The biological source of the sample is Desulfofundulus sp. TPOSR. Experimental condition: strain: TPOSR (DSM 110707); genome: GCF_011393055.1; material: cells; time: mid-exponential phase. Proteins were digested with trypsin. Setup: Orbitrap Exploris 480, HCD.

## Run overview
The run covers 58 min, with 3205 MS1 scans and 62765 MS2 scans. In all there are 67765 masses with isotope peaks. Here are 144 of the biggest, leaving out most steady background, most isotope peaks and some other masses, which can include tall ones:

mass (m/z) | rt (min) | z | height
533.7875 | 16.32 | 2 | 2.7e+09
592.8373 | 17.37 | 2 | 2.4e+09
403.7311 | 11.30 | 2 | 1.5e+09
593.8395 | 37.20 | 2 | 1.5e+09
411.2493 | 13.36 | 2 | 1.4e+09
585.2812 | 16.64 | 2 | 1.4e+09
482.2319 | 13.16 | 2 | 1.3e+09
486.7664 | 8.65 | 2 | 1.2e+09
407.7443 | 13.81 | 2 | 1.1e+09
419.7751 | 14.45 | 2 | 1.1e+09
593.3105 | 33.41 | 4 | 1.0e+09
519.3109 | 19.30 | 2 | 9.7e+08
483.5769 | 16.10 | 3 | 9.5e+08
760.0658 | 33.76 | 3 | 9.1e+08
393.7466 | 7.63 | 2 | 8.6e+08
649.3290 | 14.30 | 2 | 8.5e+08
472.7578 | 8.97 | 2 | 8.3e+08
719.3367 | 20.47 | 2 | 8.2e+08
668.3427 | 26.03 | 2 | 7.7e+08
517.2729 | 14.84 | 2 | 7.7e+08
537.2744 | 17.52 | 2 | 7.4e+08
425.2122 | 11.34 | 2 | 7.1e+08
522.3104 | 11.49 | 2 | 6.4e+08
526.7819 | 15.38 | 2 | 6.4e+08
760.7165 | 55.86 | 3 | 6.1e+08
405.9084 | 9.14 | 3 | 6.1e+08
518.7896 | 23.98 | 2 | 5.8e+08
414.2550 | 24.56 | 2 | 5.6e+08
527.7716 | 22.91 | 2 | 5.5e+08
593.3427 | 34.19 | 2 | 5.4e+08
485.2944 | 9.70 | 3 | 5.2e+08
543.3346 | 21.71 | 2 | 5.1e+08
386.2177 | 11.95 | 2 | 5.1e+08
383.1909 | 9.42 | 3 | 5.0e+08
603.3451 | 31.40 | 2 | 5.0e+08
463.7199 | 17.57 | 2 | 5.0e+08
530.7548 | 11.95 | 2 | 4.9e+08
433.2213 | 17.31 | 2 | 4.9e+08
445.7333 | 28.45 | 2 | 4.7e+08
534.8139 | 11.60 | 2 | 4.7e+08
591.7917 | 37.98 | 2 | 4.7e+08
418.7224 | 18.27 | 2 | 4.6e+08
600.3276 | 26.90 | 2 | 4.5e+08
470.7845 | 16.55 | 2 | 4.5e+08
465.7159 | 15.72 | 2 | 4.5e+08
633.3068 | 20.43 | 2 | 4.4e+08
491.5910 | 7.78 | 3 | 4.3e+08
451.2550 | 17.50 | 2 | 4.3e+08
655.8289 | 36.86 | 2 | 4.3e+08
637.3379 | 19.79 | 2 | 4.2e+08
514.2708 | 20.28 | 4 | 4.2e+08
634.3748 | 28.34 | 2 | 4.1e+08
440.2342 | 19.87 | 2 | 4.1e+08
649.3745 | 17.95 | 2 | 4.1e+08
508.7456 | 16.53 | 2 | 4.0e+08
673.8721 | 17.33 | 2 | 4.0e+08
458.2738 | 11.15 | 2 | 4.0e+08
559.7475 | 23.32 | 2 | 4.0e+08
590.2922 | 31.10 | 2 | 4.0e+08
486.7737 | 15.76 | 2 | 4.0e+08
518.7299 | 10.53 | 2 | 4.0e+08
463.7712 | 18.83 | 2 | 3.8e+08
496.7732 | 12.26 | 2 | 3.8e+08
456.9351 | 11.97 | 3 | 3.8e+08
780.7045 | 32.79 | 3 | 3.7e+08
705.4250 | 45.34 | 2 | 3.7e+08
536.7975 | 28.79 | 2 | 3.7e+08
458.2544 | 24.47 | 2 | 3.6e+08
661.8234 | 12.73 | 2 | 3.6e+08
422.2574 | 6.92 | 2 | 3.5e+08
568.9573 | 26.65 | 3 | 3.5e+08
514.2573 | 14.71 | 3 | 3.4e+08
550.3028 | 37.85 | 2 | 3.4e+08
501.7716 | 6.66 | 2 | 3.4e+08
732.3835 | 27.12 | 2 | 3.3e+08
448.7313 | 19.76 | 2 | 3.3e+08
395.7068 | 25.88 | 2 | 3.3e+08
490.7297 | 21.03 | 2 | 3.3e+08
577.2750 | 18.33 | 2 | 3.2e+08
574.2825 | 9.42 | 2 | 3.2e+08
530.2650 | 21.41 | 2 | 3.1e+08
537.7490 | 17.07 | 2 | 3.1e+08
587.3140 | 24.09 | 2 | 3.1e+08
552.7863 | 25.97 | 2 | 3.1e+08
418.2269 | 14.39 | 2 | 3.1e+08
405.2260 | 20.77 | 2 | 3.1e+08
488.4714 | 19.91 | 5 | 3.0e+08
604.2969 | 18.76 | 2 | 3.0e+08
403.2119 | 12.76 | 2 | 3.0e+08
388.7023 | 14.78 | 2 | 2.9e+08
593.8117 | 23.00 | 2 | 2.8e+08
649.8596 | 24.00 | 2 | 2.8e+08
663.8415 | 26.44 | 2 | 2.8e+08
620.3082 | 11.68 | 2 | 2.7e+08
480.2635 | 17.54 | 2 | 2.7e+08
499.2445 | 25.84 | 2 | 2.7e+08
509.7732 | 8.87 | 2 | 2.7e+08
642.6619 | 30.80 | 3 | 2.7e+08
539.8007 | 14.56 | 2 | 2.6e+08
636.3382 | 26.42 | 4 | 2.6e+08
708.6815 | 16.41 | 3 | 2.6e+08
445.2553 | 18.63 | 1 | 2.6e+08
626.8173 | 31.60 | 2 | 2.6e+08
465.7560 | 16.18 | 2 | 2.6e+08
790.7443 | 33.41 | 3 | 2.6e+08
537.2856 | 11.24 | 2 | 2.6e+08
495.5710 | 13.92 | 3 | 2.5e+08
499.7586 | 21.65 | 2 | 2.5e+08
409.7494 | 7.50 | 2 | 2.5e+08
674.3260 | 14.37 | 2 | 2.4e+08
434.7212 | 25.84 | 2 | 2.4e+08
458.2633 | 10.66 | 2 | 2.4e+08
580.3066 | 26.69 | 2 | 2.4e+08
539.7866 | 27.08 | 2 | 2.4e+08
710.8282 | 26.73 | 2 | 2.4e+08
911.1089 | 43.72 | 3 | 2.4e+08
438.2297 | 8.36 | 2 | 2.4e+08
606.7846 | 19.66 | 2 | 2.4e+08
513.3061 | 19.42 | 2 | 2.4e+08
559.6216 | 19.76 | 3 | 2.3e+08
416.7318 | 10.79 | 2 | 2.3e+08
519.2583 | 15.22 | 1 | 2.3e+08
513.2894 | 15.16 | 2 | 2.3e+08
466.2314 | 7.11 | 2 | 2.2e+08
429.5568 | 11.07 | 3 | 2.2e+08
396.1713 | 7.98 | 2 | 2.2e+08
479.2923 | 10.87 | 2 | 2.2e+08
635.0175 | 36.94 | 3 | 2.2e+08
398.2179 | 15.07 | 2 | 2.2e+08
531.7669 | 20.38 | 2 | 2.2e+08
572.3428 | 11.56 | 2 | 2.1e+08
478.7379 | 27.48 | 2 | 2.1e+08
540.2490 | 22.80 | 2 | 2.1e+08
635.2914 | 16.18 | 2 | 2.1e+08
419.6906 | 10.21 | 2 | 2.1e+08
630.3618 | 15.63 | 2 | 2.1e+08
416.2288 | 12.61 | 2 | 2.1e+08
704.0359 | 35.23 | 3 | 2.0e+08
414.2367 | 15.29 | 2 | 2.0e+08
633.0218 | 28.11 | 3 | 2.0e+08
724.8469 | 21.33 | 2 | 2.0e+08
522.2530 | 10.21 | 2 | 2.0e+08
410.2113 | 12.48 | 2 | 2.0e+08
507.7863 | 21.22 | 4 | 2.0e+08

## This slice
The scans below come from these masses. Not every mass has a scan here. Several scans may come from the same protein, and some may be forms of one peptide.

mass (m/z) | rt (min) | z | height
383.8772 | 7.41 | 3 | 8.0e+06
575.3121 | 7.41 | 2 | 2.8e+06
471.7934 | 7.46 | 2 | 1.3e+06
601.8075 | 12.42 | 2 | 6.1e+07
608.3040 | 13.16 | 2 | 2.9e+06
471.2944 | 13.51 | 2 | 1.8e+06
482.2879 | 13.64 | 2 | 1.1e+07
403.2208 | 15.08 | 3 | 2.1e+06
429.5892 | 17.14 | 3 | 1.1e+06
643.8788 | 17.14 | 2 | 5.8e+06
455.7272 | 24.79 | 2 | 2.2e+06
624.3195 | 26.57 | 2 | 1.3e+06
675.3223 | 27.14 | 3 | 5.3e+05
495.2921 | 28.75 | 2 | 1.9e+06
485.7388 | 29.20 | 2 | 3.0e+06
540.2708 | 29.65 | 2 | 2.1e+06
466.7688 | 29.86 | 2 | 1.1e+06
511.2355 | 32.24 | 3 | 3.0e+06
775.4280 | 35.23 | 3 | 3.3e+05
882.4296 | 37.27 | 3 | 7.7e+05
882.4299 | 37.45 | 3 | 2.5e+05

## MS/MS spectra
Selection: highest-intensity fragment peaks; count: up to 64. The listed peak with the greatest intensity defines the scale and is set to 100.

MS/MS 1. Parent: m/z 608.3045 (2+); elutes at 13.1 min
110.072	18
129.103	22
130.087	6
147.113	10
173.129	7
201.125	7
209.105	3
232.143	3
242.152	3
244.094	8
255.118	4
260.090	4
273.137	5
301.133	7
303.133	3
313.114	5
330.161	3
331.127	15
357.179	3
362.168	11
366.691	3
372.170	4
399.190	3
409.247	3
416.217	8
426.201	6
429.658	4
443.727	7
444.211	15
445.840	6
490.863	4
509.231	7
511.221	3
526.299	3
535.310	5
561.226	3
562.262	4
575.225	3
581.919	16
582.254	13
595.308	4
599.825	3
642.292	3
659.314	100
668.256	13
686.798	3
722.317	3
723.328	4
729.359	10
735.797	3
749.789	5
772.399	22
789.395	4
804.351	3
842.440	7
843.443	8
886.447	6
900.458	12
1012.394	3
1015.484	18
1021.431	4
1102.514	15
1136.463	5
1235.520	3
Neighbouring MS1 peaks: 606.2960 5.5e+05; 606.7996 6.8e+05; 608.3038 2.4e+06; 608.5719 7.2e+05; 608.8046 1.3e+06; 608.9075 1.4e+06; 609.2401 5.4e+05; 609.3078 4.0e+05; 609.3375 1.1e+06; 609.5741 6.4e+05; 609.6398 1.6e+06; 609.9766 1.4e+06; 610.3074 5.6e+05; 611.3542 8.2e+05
Call: ISDGALPSNEGR - 0.99
Labelled peaks: 173.13 is a2, 201.13 is b2, 232.14 is y2, 242.15 is internal-GAL, 244.09 is internal-NE, 260.09 is internal-SDG, 313.11 is internal-SNE-H2O, 330.16 is y6^2, 331.13 is internal-SNE, 357.18 is internal-DGAL, 416.22 is a5, 426.20 is b5-H2O, 444.21 is b5, 562.26 is y5, 642.29 is y6-NH3, 659.31 is y6, 772.40 is y7, 843.44 is y8, 900.46 is y9, 1015.48 is y10, 1102.51 is y11

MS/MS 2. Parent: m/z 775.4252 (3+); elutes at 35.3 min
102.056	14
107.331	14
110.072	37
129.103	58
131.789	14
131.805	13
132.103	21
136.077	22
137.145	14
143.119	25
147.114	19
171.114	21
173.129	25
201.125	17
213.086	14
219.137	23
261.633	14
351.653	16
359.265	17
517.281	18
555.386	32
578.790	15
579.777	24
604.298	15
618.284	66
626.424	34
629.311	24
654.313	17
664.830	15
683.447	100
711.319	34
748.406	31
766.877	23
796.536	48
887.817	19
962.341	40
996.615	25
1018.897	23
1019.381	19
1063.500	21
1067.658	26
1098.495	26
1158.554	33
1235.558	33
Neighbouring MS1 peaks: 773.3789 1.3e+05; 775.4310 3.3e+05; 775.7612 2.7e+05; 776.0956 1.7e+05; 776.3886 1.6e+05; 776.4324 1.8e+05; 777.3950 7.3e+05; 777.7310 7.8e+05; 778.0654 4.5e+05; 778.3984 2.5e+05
Call: GKMVTSPDEAAAVAAEIGAPVVIK - 0.90
Labelled peaks: 102.06 is imm. E, 129.10 is y1-H2O, 147.11 is y1, 359.27 is y3, 517.28 is b5, 555.39 is y5, 579.78 is b12^2, 626.42 is y6, 629.31 is b13^2, 664.83 is b14^2, 683.45 is y7, 796.54 is y8, 996.62 is y10, 1067.66 is y11, 1158.55 is b12

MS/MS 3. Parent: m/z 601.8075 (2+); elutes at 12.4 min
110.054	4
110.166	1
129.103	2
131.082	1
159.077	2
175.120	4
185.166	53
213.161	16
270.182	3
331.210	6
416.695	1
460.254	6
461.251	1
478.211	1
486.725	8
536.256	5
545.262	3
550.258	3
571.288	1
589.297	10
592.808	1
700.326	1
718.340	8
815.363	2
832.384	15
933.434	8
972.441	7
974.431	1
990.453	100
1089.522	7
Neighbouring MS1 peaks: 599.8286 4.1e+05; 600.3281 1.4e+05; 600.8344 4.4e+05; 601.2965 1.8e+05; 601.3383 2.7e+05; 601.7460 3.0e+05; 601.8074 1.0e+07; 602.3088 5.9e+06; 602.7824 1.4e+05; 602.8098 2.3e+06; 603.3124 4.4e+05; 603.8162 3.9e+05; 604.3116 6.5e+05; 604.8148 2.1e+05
Call: LVGTNEEEGVR - 0.99
Labelled peaks: 131.08 is internal-GT-CO, 159.08 is internal-GT, 175.12 is y1, 185.17 is a2, 213.16 is b2, 270.18 is b3, 331.21 is y3, 416.70 is y7^2, 460.25 is y4, 486.73 is y9-H2O^2, 536.26 is y10-H2O^2, 545.26 is y10^2, 571.29 is y5-H2O, 589.30 is y5, 592.81 is precursor-H2O^2, 700.33 is y6-H2O, 718.34 is y6, 815.36 is y7-NH3, 832.38 is y7, 933.43 is y8, 972.44 is y9-H2O, 990.45 is y9, 1089.52 is y10

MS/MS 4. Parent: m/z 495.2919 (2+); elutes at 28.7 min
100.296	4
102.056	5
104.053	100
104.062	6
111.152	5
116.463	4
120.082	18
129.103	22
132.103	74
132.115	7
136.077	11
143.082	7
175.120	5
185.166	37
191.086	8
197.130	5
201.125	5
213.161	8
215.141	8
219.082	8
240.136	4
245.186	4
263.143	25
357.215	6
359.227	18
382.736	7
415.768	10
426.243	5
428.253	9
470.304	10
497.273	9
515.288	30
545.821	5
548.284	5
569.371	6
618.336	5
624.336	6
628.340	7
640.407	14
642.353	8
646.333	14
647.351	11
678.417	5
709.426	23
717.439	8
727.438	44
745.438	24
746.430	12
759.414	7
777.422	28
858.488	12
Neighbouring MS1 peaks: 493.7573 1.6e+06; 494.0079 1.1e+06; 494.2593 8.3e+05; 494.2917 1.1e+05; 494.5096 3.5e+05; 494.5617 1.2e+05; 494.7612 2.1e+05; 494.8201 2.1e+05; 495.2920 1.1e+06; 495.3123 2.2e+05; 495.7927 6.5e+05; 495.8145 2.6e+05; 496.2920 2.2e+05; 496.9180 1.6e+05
Call: LVKEVASML - 0.99
Labelled peaks: 102.06 is imm. E, 104.05 is imm. M, 132.10 is y1, 185.17 is a2, 191.09 is internal-SM-CO, 213.16 is b2, 219.08 is internal-SM, 263.14 is y2, 357.22 is internal-VKE, 428.25 is internal-KEVA, 470.30 is b4, 569.37 is b5, 640.41 is b6, 709.43 is b7-H2O, 727.44 is b7, 759.41 is y7-H2O, 777.42 is y7, 858.49 is b8

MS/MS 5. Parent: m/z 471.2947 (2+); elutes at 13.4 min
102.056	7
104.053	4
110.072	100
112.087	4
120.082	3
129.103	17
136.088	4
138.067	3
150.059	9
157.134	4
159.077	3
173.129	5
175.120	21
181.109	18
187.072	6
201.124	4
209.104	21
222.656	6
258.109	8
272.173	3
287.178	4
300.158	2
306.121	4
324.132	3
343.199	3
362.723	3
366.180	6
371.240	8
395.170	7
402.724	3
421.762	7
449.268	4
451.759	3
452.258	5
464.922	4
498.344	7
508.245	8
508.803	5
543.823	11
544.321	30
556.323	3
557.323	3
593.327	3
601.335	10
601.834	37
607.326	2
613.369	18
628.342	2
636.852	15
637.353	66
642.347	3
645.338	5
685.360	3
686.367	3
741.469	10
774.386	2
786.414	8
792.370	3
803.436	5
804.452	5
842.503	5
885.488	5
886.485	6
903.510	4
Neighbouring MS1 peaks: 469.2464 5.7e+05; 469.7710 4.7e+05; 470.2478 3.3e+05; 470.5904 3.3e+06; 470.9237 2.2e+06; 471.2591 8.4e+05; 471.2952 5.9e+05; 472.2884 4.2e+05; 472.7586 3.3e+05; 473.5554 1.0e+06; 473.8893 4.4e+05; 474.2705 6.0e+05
Call: VTKDLLPR - 0.99
Labelled peaks: 112.09 is imm. R-NH3, 173.13 is a2, 175.12 is y1, 201.12 is b2, 272.17 is y2, 362.72 is y6-NH3^2, 371.24 is y6^2, 421.76 is y7^2, 498.34 is y4, 557.32 is b5, 613.37 is y5, 741.47 is y6, 842.50 is y7

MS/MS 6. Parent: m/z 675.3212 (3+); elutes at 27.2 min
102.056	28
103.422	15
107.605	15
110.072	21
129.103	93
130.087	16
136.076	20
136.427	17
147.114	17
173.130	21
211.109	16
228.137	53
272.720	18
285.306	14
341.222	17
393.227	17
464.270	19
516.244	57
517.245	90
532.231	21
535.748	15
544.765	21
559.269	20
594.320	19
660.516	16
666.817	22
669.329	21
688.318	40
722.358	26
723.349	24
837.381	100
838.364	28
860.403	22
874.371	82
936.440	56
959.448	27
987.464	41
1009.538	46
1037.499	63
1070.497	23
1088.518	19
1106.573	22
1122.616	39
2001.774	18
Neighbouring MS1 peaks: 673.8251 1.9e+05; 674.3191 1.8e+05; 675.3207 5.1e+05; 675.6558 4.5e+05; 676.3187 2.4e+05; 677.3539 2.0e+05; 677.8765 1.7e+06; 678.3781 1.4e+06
Call: REMAAEEGLTVDEEAFAR - 0.99
Labelled peaks: 102.06 is imm. E, 393.23 is y3, 464.27 is y4, 535.75 is b10-H2O^2, 544.77 is b10^2, 559.27 is b5, 669.33 is precursor-H2O^3, 688.32 is b6, 722.36 is y6, 837.38 is y7, 874.37 is b8, 936.44 is y8, 987.46 is b9, 1037.50 is y9, 1070.50 is b10-H2O, 1088.52 is b10

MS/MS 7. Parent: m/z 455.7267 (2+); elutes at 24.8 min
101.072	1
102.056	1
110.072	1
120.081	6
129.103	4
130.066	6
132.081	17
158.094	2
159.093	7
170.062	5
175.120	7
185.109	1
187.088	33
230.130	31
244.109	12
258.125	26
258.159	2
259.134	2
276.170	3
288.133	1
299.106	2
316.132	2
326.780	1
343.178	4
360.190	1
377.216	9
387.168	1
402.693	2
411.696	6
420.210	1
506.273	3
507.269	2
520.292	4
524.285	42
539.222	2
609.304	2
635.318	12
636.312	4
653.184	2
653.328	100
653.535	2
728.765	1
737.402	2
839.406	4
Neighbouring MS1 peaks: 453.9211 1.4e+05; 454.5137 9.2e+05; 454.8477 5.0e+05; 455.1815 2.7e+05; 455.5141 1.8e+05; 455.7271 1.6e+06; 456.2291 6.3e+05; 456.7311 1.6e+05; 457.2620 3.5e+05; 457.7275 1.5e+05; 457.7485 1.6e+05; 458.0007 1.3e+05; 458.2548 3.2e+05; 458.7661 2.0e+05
Call: AWEFTTR - 0.99
Labelled peaks: 102.06 is imm. E, 120.08 is imm. F, 158.09 is y1-NH3, 159.09 is imm. W, 175.12 is y1, 230.13 is a2, 258.13 is b2, 258.16 is y2-H2O, 276.17 is y2, 288.13 is internal-WE-CO, 316.13 is internal-WE, 360.19 is y3-NH3, 377.22 is y3, 387.17 is b3, 411.70 is y6-NH3^2, 420.21 is y6^2, 506.27 is y4-H2O, 524.29 is y4, 635.32 is y5-H2O, 653.33 is y5, 839.41 is y6

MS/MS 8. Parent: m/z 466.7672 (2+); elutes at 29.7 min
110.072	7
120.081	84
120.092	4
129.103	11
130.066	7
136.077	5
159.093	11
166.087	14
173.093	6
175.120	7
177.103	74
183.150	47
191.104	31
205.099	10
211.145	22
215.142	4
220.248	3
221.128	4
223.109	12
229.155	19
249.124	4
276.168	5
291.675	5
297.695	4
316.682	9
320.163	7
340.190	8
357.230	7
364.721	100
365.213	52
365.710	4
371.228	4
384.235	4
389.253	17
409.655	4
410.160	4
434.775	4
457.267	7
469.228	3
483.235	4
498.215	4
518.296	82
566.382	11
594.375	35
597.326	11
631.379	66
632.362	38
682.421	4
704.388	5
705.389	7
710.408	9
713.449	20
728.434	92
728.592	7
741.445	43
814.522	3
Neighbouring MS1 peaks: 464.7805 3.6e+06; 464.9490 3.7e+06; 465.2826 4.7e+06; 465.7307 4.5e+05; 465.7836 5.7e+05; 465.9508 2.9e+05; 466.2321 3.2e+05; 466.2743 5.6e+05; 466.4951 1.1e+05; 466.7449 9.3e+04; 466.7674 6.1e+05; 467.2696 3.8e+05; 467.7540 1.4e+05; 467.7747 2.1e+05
Call: GFPLELTR - 0.99
Labelled peaks: 120.08 is imm. F, 175.12 is y1, 177.10 is a2, 183.15 is internal-PL-CO, 205.10 is b2, 211.15 is internal-PL, 215.14 is internal-LT, 276.17 is y2, 340.19 is internal-PLE, 364.72 is y6^2, 389.25 is y3, 457.27 is internal-LELT, 518.30 is y4, 631.38 is y5, 728.43 is y6

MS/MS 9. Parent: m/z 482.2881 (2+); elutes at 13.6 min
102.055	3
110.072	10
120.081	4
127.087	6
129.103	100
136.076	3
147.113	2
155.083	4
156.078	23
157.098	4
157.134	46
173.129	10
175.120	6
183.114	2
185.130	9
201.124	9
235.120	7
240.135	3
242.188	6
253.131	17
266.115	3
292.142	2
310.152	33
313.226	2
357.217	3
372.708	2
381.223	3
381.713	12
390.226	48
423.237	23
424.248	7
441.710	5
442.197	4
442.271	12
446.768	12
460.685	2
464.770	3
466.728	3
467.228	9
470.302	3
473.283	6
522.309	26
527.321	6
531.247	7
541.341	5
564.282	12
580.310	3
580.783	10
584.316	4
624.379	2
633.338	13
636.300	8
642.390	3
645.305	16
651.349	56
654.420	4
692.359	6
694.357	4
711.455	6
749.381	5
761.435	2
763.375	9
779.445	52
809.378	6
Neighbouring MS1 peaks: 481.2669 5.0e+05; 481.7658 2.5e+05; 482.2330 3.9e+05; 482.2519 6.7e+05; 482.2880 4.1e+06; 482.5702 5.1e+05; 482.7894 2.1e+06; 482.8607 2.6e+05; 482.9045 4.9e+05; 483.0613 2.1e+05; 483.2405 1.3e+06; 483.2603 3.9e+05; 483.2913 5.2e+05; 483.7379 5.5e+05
Call: ALKEVLGPH - 0.99
Labelled peaks: 102.06 is imm. E, 110.07 is imm. H, 127.09 is internal-GP-CO, 155.08 is internal-GP, 156.08 is y1, 157.13 is a2, 185.13 is b2, 235.12 is y2-H2O, 242.19 is internal-LK, 253.13 is y2, 292.14 is y3-H2O, 310.15 is y3, 313.23 is b3, 357.22 is internal-KEV, 381.22 is y7-H2O^2, 381.71 is y7-NH3^2, 390.23 is y7^2, 423.24 is y4, 442.27 is b4, 446.77 is y8^2, 470.30 is internal-LKEV, 473.28 is precursor-H2O^2, 522.31 is y5, 541.34 is b5, 633.34 is y6-H2O, 651.35 is y6, 654.42 is b6, 761.44 is y7-H2O, 779.45 is y7

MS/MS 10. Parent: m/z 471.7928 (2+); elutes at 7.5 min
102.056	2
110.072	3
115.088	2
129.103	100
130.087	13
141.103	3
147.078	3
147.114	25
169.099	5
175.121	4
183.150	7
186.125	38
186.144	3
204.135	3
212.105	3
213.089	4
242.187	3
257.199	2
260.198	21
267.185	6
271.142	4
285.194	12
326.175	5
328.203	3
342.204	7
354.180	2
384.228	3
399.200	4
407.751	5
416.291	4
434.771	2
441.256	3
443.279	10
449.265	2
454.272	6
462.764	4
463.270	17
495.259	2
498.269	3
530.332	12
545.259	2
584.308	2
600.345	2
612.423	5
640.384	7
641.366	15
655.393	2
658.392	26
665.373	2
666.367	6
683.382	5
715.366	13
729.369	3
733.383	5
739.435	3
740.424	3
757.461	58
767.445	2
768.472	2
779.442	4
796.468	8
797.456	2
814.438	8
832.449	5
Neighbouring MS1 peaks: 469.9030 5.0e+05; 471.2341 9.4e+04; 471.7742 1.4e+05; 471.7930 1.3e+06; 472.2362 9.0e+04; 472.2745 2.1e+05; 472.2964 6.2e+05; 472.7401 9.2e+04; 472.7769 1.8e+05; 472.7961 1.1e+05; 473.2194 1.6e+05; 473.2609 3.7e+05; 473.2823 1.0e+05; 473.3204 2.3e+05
Call: GKVQNGVLK - 0.99
Labelled peaks: 129.10 is y1-H2O, 130.09 is y1-NH3, 147.11 is y1, 169.10 is b2-NH3, 186.13 is b2, 242.19 is y2-H2O, 257.20 is a3, 260.20 is y2, 267.19 is b3-H2O, 271.14 is internal-NGV, 285.19 is b3, 384.23 is internal-NGVL, 399.20 is internal-VQNG, 416.29 is y4, 434.77 is y8-NH3^2, 443.28 is y8^2, 530.33 is y5, 641.37 is y6-NH3, 655.39 is a7, 658.39 is y6, 665.37 is b7-H2O, 666.37 is b7-NH3, 683.38 is b7, 757.46 is y7, 768.47 is a8, 779.44 is b8-NH3, 796.47 is b8

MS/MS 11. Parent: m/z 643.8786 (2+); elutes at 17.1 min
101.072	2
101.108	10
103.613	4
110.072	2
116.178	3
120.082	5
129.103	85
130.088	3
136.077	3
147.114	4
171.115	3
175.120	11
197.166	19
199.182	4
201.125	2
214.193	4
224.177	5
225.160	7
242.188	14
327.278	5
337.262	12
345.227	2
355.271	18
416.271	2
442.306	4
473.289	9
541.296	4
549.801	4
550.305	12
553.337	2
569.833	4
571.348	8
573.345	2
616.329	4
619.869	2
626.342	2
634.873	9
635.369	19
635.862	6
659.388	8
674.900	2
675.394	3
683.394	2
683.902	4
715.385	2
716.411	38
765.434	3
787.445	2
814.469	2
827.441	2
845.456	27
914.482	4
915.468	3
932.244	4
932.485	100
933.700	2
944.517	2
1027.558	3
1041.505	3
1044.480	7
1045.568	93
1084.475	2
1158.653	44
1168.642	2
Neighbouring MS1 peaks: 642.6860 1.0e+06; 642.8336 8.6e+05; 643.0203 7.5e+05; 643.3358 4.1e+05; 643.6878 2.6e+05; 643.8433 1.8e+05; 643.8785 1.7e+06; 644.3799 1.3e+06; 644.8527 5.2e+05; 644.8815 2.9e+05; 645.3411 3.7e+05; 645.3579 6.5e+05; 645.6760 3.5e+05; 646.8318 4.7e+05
Call: KLISEGSVGAGLR - 0.99
Labelled peaks: 101.11 is a1, 171.12 is internal-GL, 175.12 is y1, 201.13 is internal-IS, 214.19 is a2, 224.18 is b2-H2O, 225.16 is b2-NH3, 242.19 is b2, 327.28 is a3, 337.26 is b3-H2O, 345.23 is y3, 355.27 is b3, 442.31 is b4, 473.29 is y5, 553.34 is b5-H2O, 571.35 is b5, 634.87 is precursor-H2O^2, 635.37 is precursor-NH3^2, 659.39 is y7, 716.41 is y8, 814.47 is b8, 827.44 is y9-H2O, 845.46 is y9, 914.48 is y10-H2O, 915.47 is y10-NH3, 932.49 is y10, 1027.56 is y11-H2O, 1045.57 is y11, 1158.65 is y12

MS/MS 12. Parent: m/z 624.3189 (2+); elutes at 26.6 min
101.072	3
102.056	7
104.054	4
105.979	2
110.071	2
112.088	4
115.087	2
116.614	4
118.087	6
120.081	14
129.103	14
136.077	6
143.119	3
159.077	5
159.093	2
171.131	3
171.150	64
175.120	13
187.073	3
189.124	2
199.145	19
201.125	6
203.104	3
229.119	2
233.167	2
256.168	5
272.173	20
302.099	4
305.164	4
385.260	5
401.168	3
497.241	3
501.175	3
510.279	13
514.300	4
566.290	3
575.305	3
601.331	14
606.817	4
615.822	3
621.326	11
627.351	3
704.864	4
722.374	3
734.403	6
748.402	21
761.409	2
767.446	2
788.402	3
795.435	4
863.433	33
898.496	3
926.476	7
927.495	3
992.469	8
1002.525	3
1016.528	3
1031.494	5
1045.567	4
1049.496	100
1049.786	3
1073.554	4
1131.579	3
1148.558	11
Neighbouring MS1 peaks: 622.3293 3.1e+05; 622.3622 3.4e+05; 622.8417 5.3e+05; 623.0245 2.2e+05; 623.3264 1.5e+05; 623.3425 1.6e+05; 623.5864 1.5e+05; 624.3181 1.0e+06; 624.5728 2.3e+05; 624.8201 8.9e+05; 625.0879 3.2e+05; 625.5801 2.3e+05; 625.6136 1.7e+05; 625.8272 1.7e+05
Call: VVGEDFSELPR - 0.99
Labelled peaks: 102.06 is imm. E, 112.09 is imm. R-NH3, 120.08 is imm. F, 159.08 is internal-GE-CO, 171.15 is a2, 175.12 is y1, 187.07 is internal-GE, 199.15 is b2, 256.17 is b3, 272.17 is y2, 302.10 is internal-GED, 385.26 is y3, 401.17 is internal-VGED, 514.30 is y4, 601.33 is y5, 748.40 is y6, 863.43 is y7, 992.47 is y8, 1031.49 is y9-H2O, 1049.50 is y9, 1148.56 is y10

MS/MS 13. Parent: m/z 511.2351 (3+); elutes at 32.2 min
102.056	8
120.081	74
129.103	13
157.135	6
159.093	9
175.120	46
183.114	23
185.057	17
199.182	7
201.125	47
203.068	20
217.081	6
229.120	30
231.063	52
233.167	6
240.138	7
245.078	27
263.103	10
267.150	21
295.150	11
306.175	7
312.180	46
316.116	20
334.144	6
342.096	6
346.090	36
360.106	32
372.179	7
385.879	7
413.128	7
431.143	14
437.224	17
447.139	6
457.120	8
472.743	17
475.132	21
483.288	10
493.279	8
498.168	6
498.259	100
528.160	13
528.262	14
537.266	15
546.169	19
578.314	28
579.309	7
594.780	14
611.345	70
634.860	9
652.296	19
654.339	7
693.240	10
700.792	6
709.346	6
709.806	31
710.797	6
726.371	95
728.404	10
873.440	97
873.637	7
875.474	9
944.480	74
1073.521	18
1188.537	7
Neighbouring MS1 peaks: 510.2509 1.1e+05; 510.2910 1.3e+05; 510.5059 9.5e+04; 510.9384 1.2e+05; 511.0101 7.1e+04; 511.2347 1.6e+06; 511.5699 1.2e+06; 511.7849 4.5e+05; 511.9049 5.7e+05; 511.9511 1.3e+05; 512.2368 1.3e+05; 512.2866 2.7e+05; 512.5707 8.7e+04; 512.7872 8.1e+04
Call: LDDDEAFDIWHR - 0.99
Labelled peaks: 102.06 is imm. E, 120.08 is imm. F, 159.09 is imm. W, 175.12 is y1, 201.13 is a2, 203.07 is internal-DD-CO, 217.08 is internal-DE-CO, 229.12 is b2, 231.06 is internal-DD, 245.08 is internal-DE, 263.10 is internal-FD, 295.15 is y2-NH3, 306.18 is y4^2, 312.18 is y2, 316.12 is internal-DEA, 334.14 is internal-AFD, 342.10 is internal-DDE-H2O, 346.09 is internal-DDD, 360.11 is internal-DDE, 431.14 is internal-DDEA, 437.22 is y6^2, 472.74 is y7^2, 475.13 is internal-DDDE, 498.26 is y3, 528.26 is y8-H2O^2, 537.27 is y8^2, 594.78 is y9^2, 611.35 is y4, 652.30 is y10^2, 709.35 is y5-NH3, 709.81 is y11^2, 726.37 is y5, 873.44 is y6, 944.48 is y7, 1073.52 is y8

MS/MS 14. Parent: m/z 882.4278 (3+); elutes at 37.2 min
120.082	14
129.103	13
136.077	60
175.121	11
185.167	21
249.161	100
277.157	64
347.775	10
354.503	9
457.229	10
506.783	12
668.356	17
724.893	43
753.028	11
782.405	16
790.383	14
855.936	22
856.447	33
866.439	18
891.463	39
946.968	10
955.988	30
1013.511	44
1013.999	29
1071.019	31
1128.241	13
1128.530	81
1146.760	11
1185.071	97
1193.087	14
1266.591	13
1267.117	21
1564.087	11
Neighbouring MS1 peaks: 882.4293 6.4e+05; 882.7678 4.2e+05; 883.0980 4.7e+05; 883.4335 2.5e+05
Call: IYLDDDEAFDIWHREVGVPAER - 0.99
Labelled peaks: 120.08 is imm. F, 136.08 is imm. Y, 175.12 is y1, 249.16 is a2, 277.16 is b2, 506.78 is y9^2, 668.36 is y11^2, 724.89 is y12^2, 782.41 is y13^2, 790.38 is y20^3, 855.94 is y14^2, 856.45 is y8, 891.46 is y15^2, 946.97 is y16-H2O^2, 955.99 is y16^2, 1013.51 is y17^2, 1071.02 is y18^2, 1128.53 is y19^2, 1185.07 is y20^2, 1266.59 is y21^2

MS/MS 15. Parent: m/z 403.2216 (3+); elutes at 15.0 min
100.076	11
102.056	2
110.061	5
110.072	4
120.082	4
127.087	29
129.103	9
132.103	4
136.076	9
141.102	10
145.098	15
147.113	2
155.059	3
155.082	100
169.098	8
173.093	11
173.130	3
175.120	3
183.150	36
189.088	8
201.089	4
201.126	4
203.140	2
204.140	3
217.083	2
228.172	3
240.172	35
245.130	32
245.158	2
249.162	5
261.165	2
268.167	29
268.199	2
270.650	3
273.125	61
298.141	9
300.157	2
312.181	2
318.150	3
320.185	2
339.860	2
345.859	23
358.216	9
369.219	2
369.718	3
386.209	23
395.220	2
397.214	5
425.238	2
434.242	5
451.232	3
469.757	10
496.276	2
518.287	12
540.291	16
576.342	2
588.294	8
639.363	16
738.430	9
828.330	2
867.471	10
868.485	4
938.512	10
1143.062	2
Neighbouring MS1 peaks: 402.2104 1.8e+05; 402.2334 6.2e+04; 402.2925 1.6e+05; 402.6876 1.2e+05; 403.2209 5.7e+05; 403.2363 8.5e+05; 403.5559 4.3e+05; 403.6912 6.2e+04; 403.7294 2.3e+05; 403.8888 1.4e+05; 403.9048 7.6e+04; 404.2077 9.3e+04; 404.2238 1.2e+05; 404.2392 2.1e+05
Call: ATPAEVVHRVE - 0.99
Labelled peaks: 102.06 is imm. E, 110.07 is imm. H, 145.10 is a2, 155.08 is b2-H2O, 173.09 is b2, 270.65 is y4^2, 298.14 is internal-PAE, 300.16 is internal-AEV, 320.19 is y5^2, 345.86 is y9^3, 369.72 is y6^2, 386.21 is y3-NH3, 397.21 is precursor-H2O^3, 425.24 is y7-H2O^2, 434.24 is y7^2, 469.76 is y8^2, 496.28 is internal-PAEVV, 518.29 is y9^2, 540.29 is y4, 639.36 is y5, 738.43 is y6, 867.47 is y7, 938.51 is y8

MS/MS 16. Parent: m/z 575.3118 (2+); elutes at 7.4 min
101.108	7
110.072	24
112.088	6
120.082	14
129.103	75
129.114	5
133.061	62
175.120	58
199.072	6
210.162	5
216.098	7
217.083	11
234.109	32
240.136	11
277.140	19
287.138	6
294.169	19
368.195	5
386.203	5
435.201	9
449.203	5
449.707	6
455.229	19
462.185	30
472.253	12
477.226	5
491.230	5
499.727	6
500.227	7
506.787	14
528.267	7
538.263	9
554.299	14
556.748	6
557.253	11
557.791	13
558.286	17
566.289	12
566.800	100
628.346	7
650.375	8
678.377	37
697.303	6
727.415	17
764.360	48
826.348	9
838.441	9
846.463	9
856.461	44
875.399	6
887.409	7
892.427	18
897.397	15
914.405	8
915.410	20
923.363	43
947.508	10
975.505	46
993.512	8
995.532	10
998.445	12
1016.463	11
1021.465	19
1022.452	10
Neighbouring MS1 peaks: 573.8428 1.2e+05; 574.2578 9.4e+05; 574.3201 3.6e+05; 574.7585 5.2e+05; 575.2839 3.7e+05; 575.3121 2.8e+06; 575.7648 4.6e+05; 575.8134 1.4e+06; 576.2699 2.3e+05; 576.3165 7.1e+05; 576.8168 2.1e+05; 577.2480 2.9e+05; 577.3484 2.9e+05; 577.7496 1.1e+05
Against scan 14, the neutral mass is about 1495.65 Da lighter. Recurring here: that scan's y1, y8 and y9^2.
Call: HREVGVPAER - 0.99
Labelled peaks: 110.07 is imm. H, 112.09 is imm. R-NH3, 129.11 is imm. R, 175.12 is y1, 277.14 is b2-NH3, 287.14 is y2-NH3, 294.17 is b2, 455.23 is y4-NH3, 472.25 is y4, 506.79 is y9^2, 554.30 is y5-NH3, 566.80 is precursor-NH3^2, 628.35 is y6, 650.38 is a6, 678.38 is b6, 727.42 is y7, 838.44 is y8-H2O, 846.46 is b8, 856.46 is y8, 947.51 is a9, 975.51 is b9, 995.53 is y9-NH3

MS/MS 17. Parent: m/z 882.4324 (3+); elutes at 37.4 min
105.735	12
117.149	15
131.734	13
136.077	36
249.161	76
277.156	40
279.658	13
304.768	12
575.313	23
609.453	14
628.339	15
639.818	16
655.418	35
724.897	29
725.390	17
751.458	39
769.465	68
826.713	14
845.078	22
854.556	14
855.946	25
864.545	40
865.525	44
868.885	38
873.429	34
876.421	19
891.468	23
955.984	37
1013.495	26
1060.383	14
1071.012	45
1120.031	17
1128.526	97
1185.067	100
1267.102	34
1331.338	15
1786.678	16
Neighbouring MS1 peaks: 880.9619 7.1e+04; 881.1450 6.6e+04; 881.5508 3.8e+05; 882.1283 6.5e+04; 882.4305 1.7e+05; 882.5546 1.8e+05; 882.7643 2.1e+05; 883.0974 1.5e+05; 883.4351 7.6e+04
The same precursor as scan 14 and at about the same time. The peaks in common include scan 14's y12^2, y14^2, y15^2, y16^2, y17^2, y18^2, y19^2 and y20^2.
Call: IYLDDDEAFDIWHREVGVPAER - 0.90
Labelled peaks: 136.08 is imm. Y, 249.16 is a2, 277.16 is b2, 575.31 is y10^2, 628.34 is y6, 724.90 is y12^2, 855.95 is y14^2, 876.42 is precursor-H2O^3, 891.47 is y15^2, 955.98 is y16^2, 1013.50 is y17^2, 1071.01 is y18^2, 1128.53 is y19^2, 1185.07 is y20^2

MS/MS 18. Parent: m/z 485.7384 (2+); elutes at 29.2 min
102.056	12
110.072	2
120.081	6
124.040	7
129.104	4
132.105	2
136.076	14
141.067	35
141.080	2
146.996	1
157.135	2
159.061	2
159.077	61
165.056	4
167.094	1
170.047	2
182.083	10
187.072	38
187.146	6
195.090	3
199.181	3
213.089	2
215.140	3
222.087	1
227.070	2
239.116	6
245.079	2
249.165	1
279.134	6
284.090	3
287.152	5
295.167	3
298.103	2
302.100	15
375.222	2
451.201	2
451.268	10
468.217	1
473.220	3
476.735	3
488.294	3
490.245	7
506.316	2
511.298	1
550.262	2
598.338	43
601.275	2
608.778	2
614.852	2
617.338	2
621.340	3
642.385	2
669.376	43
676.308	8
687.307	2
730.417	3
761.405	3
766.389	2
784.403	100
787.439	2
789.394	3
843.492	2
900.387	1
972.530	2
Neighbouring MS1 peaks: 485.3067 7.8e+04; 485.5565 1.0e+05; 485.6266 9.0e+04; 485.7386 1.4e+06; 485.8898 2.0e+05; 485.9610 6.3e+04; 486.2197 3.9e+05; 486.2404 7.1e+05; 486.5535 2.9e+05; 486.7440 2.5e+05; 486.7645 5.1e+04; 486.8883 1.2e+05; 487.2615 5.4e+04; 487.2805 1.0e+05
Call: GEDAFRLY - 0.99
Labelled peaks: 102.06 is imm. E, 120.08 is imm. F, 136.08 is imm. Y, 159.08 is a2, 182.08 is y1, 187.07 is b2, 245.08 is internal-ED, 284.09 is b3-H2O, 295.17 is y2, 302.10 is b3, 451.27 is y3, 476.74 is precursor-H2O^2, 490.25 is internal-DAFR, 598.34 is y4, 669.38 is y5, 676.31 is b6, 766.39 is y6-H2O, 784.40 is y6, 789.39 is b7

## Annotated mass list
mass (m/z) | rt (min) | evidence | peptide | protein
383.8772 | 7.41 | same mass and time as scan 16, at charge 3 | HREVGVPAER | alaS
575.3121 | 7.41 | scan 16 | HREVGVPAER | alaS
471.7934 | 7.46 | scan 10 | GKVQNGVLK | alaS
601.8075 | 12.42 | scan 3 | LVGTNEEEGVR | sucC
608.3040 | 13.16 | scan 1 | ISDGALPSNEGR | alaS
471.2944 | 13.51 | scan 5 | VTKDLLPR | alaS
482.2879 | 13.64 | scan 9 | ALKEVLGPH | alaS
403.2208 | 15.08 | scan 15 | ATPAEVVHRVE | alaS
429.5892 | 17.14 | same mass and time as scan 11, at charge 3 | KLISEGSVGAGLR | alaS
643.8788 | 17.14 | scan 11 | KLISEGSVGAGLR | alaS
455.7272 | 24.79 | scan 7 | AWEFTTR | alaS
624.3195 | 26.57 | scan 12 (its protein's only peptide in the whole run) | VVGEDFSELPR | 2-aminobenzoate-CoA ligase (A0A1M6E7H3) (rests on one peptide)
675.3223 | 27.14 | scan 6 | REMAAEEGLTVDEEAFAR | alaS
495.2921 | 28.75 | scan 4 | LVKEVASML | alaS
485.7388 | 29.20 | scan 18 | GEDAFRLY | alaS
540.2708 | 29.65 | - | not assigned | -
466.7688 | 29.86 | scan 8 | GFPLELTR | alaS
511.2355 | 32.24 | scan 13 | LDDDEAFDIWHR | alaS
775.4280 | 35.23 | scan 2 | GKMVTSPDEAAAVAAEIGAPVVIK | sucC
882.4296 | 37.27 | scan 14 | IYLDDDEAFDIWHREVGVPAER | alaS
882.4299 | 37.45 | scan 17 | IYLDDDEAFDIWHREVGVPAER | alaS

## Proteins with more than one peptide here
- Scans 1, 4, 5, 6, 7, 8, 9, 10, 11, 13, 14, 15, 16, 17 and 18: 14 peptides of Alanine--tRNA ligase (alaS, A0A1M6ID53, Desulfofundulus thermosubterraneus). These scans cover residues 105-111, 124-145, 284-295, 384-391, 395-419, 535-543, 573-581, 681-693, 723-733, 818-825 and 832-840 of its 878 residues.
- Scans 2 and 3: 2 peptides of Succinate--CoA ligase [ADP-forming] subunit beta (sucC, A0A1M6BK30, Desulfofundulus thermosubterraneus). These scans cover residues 22-45 and 333-343 of its 371 residues.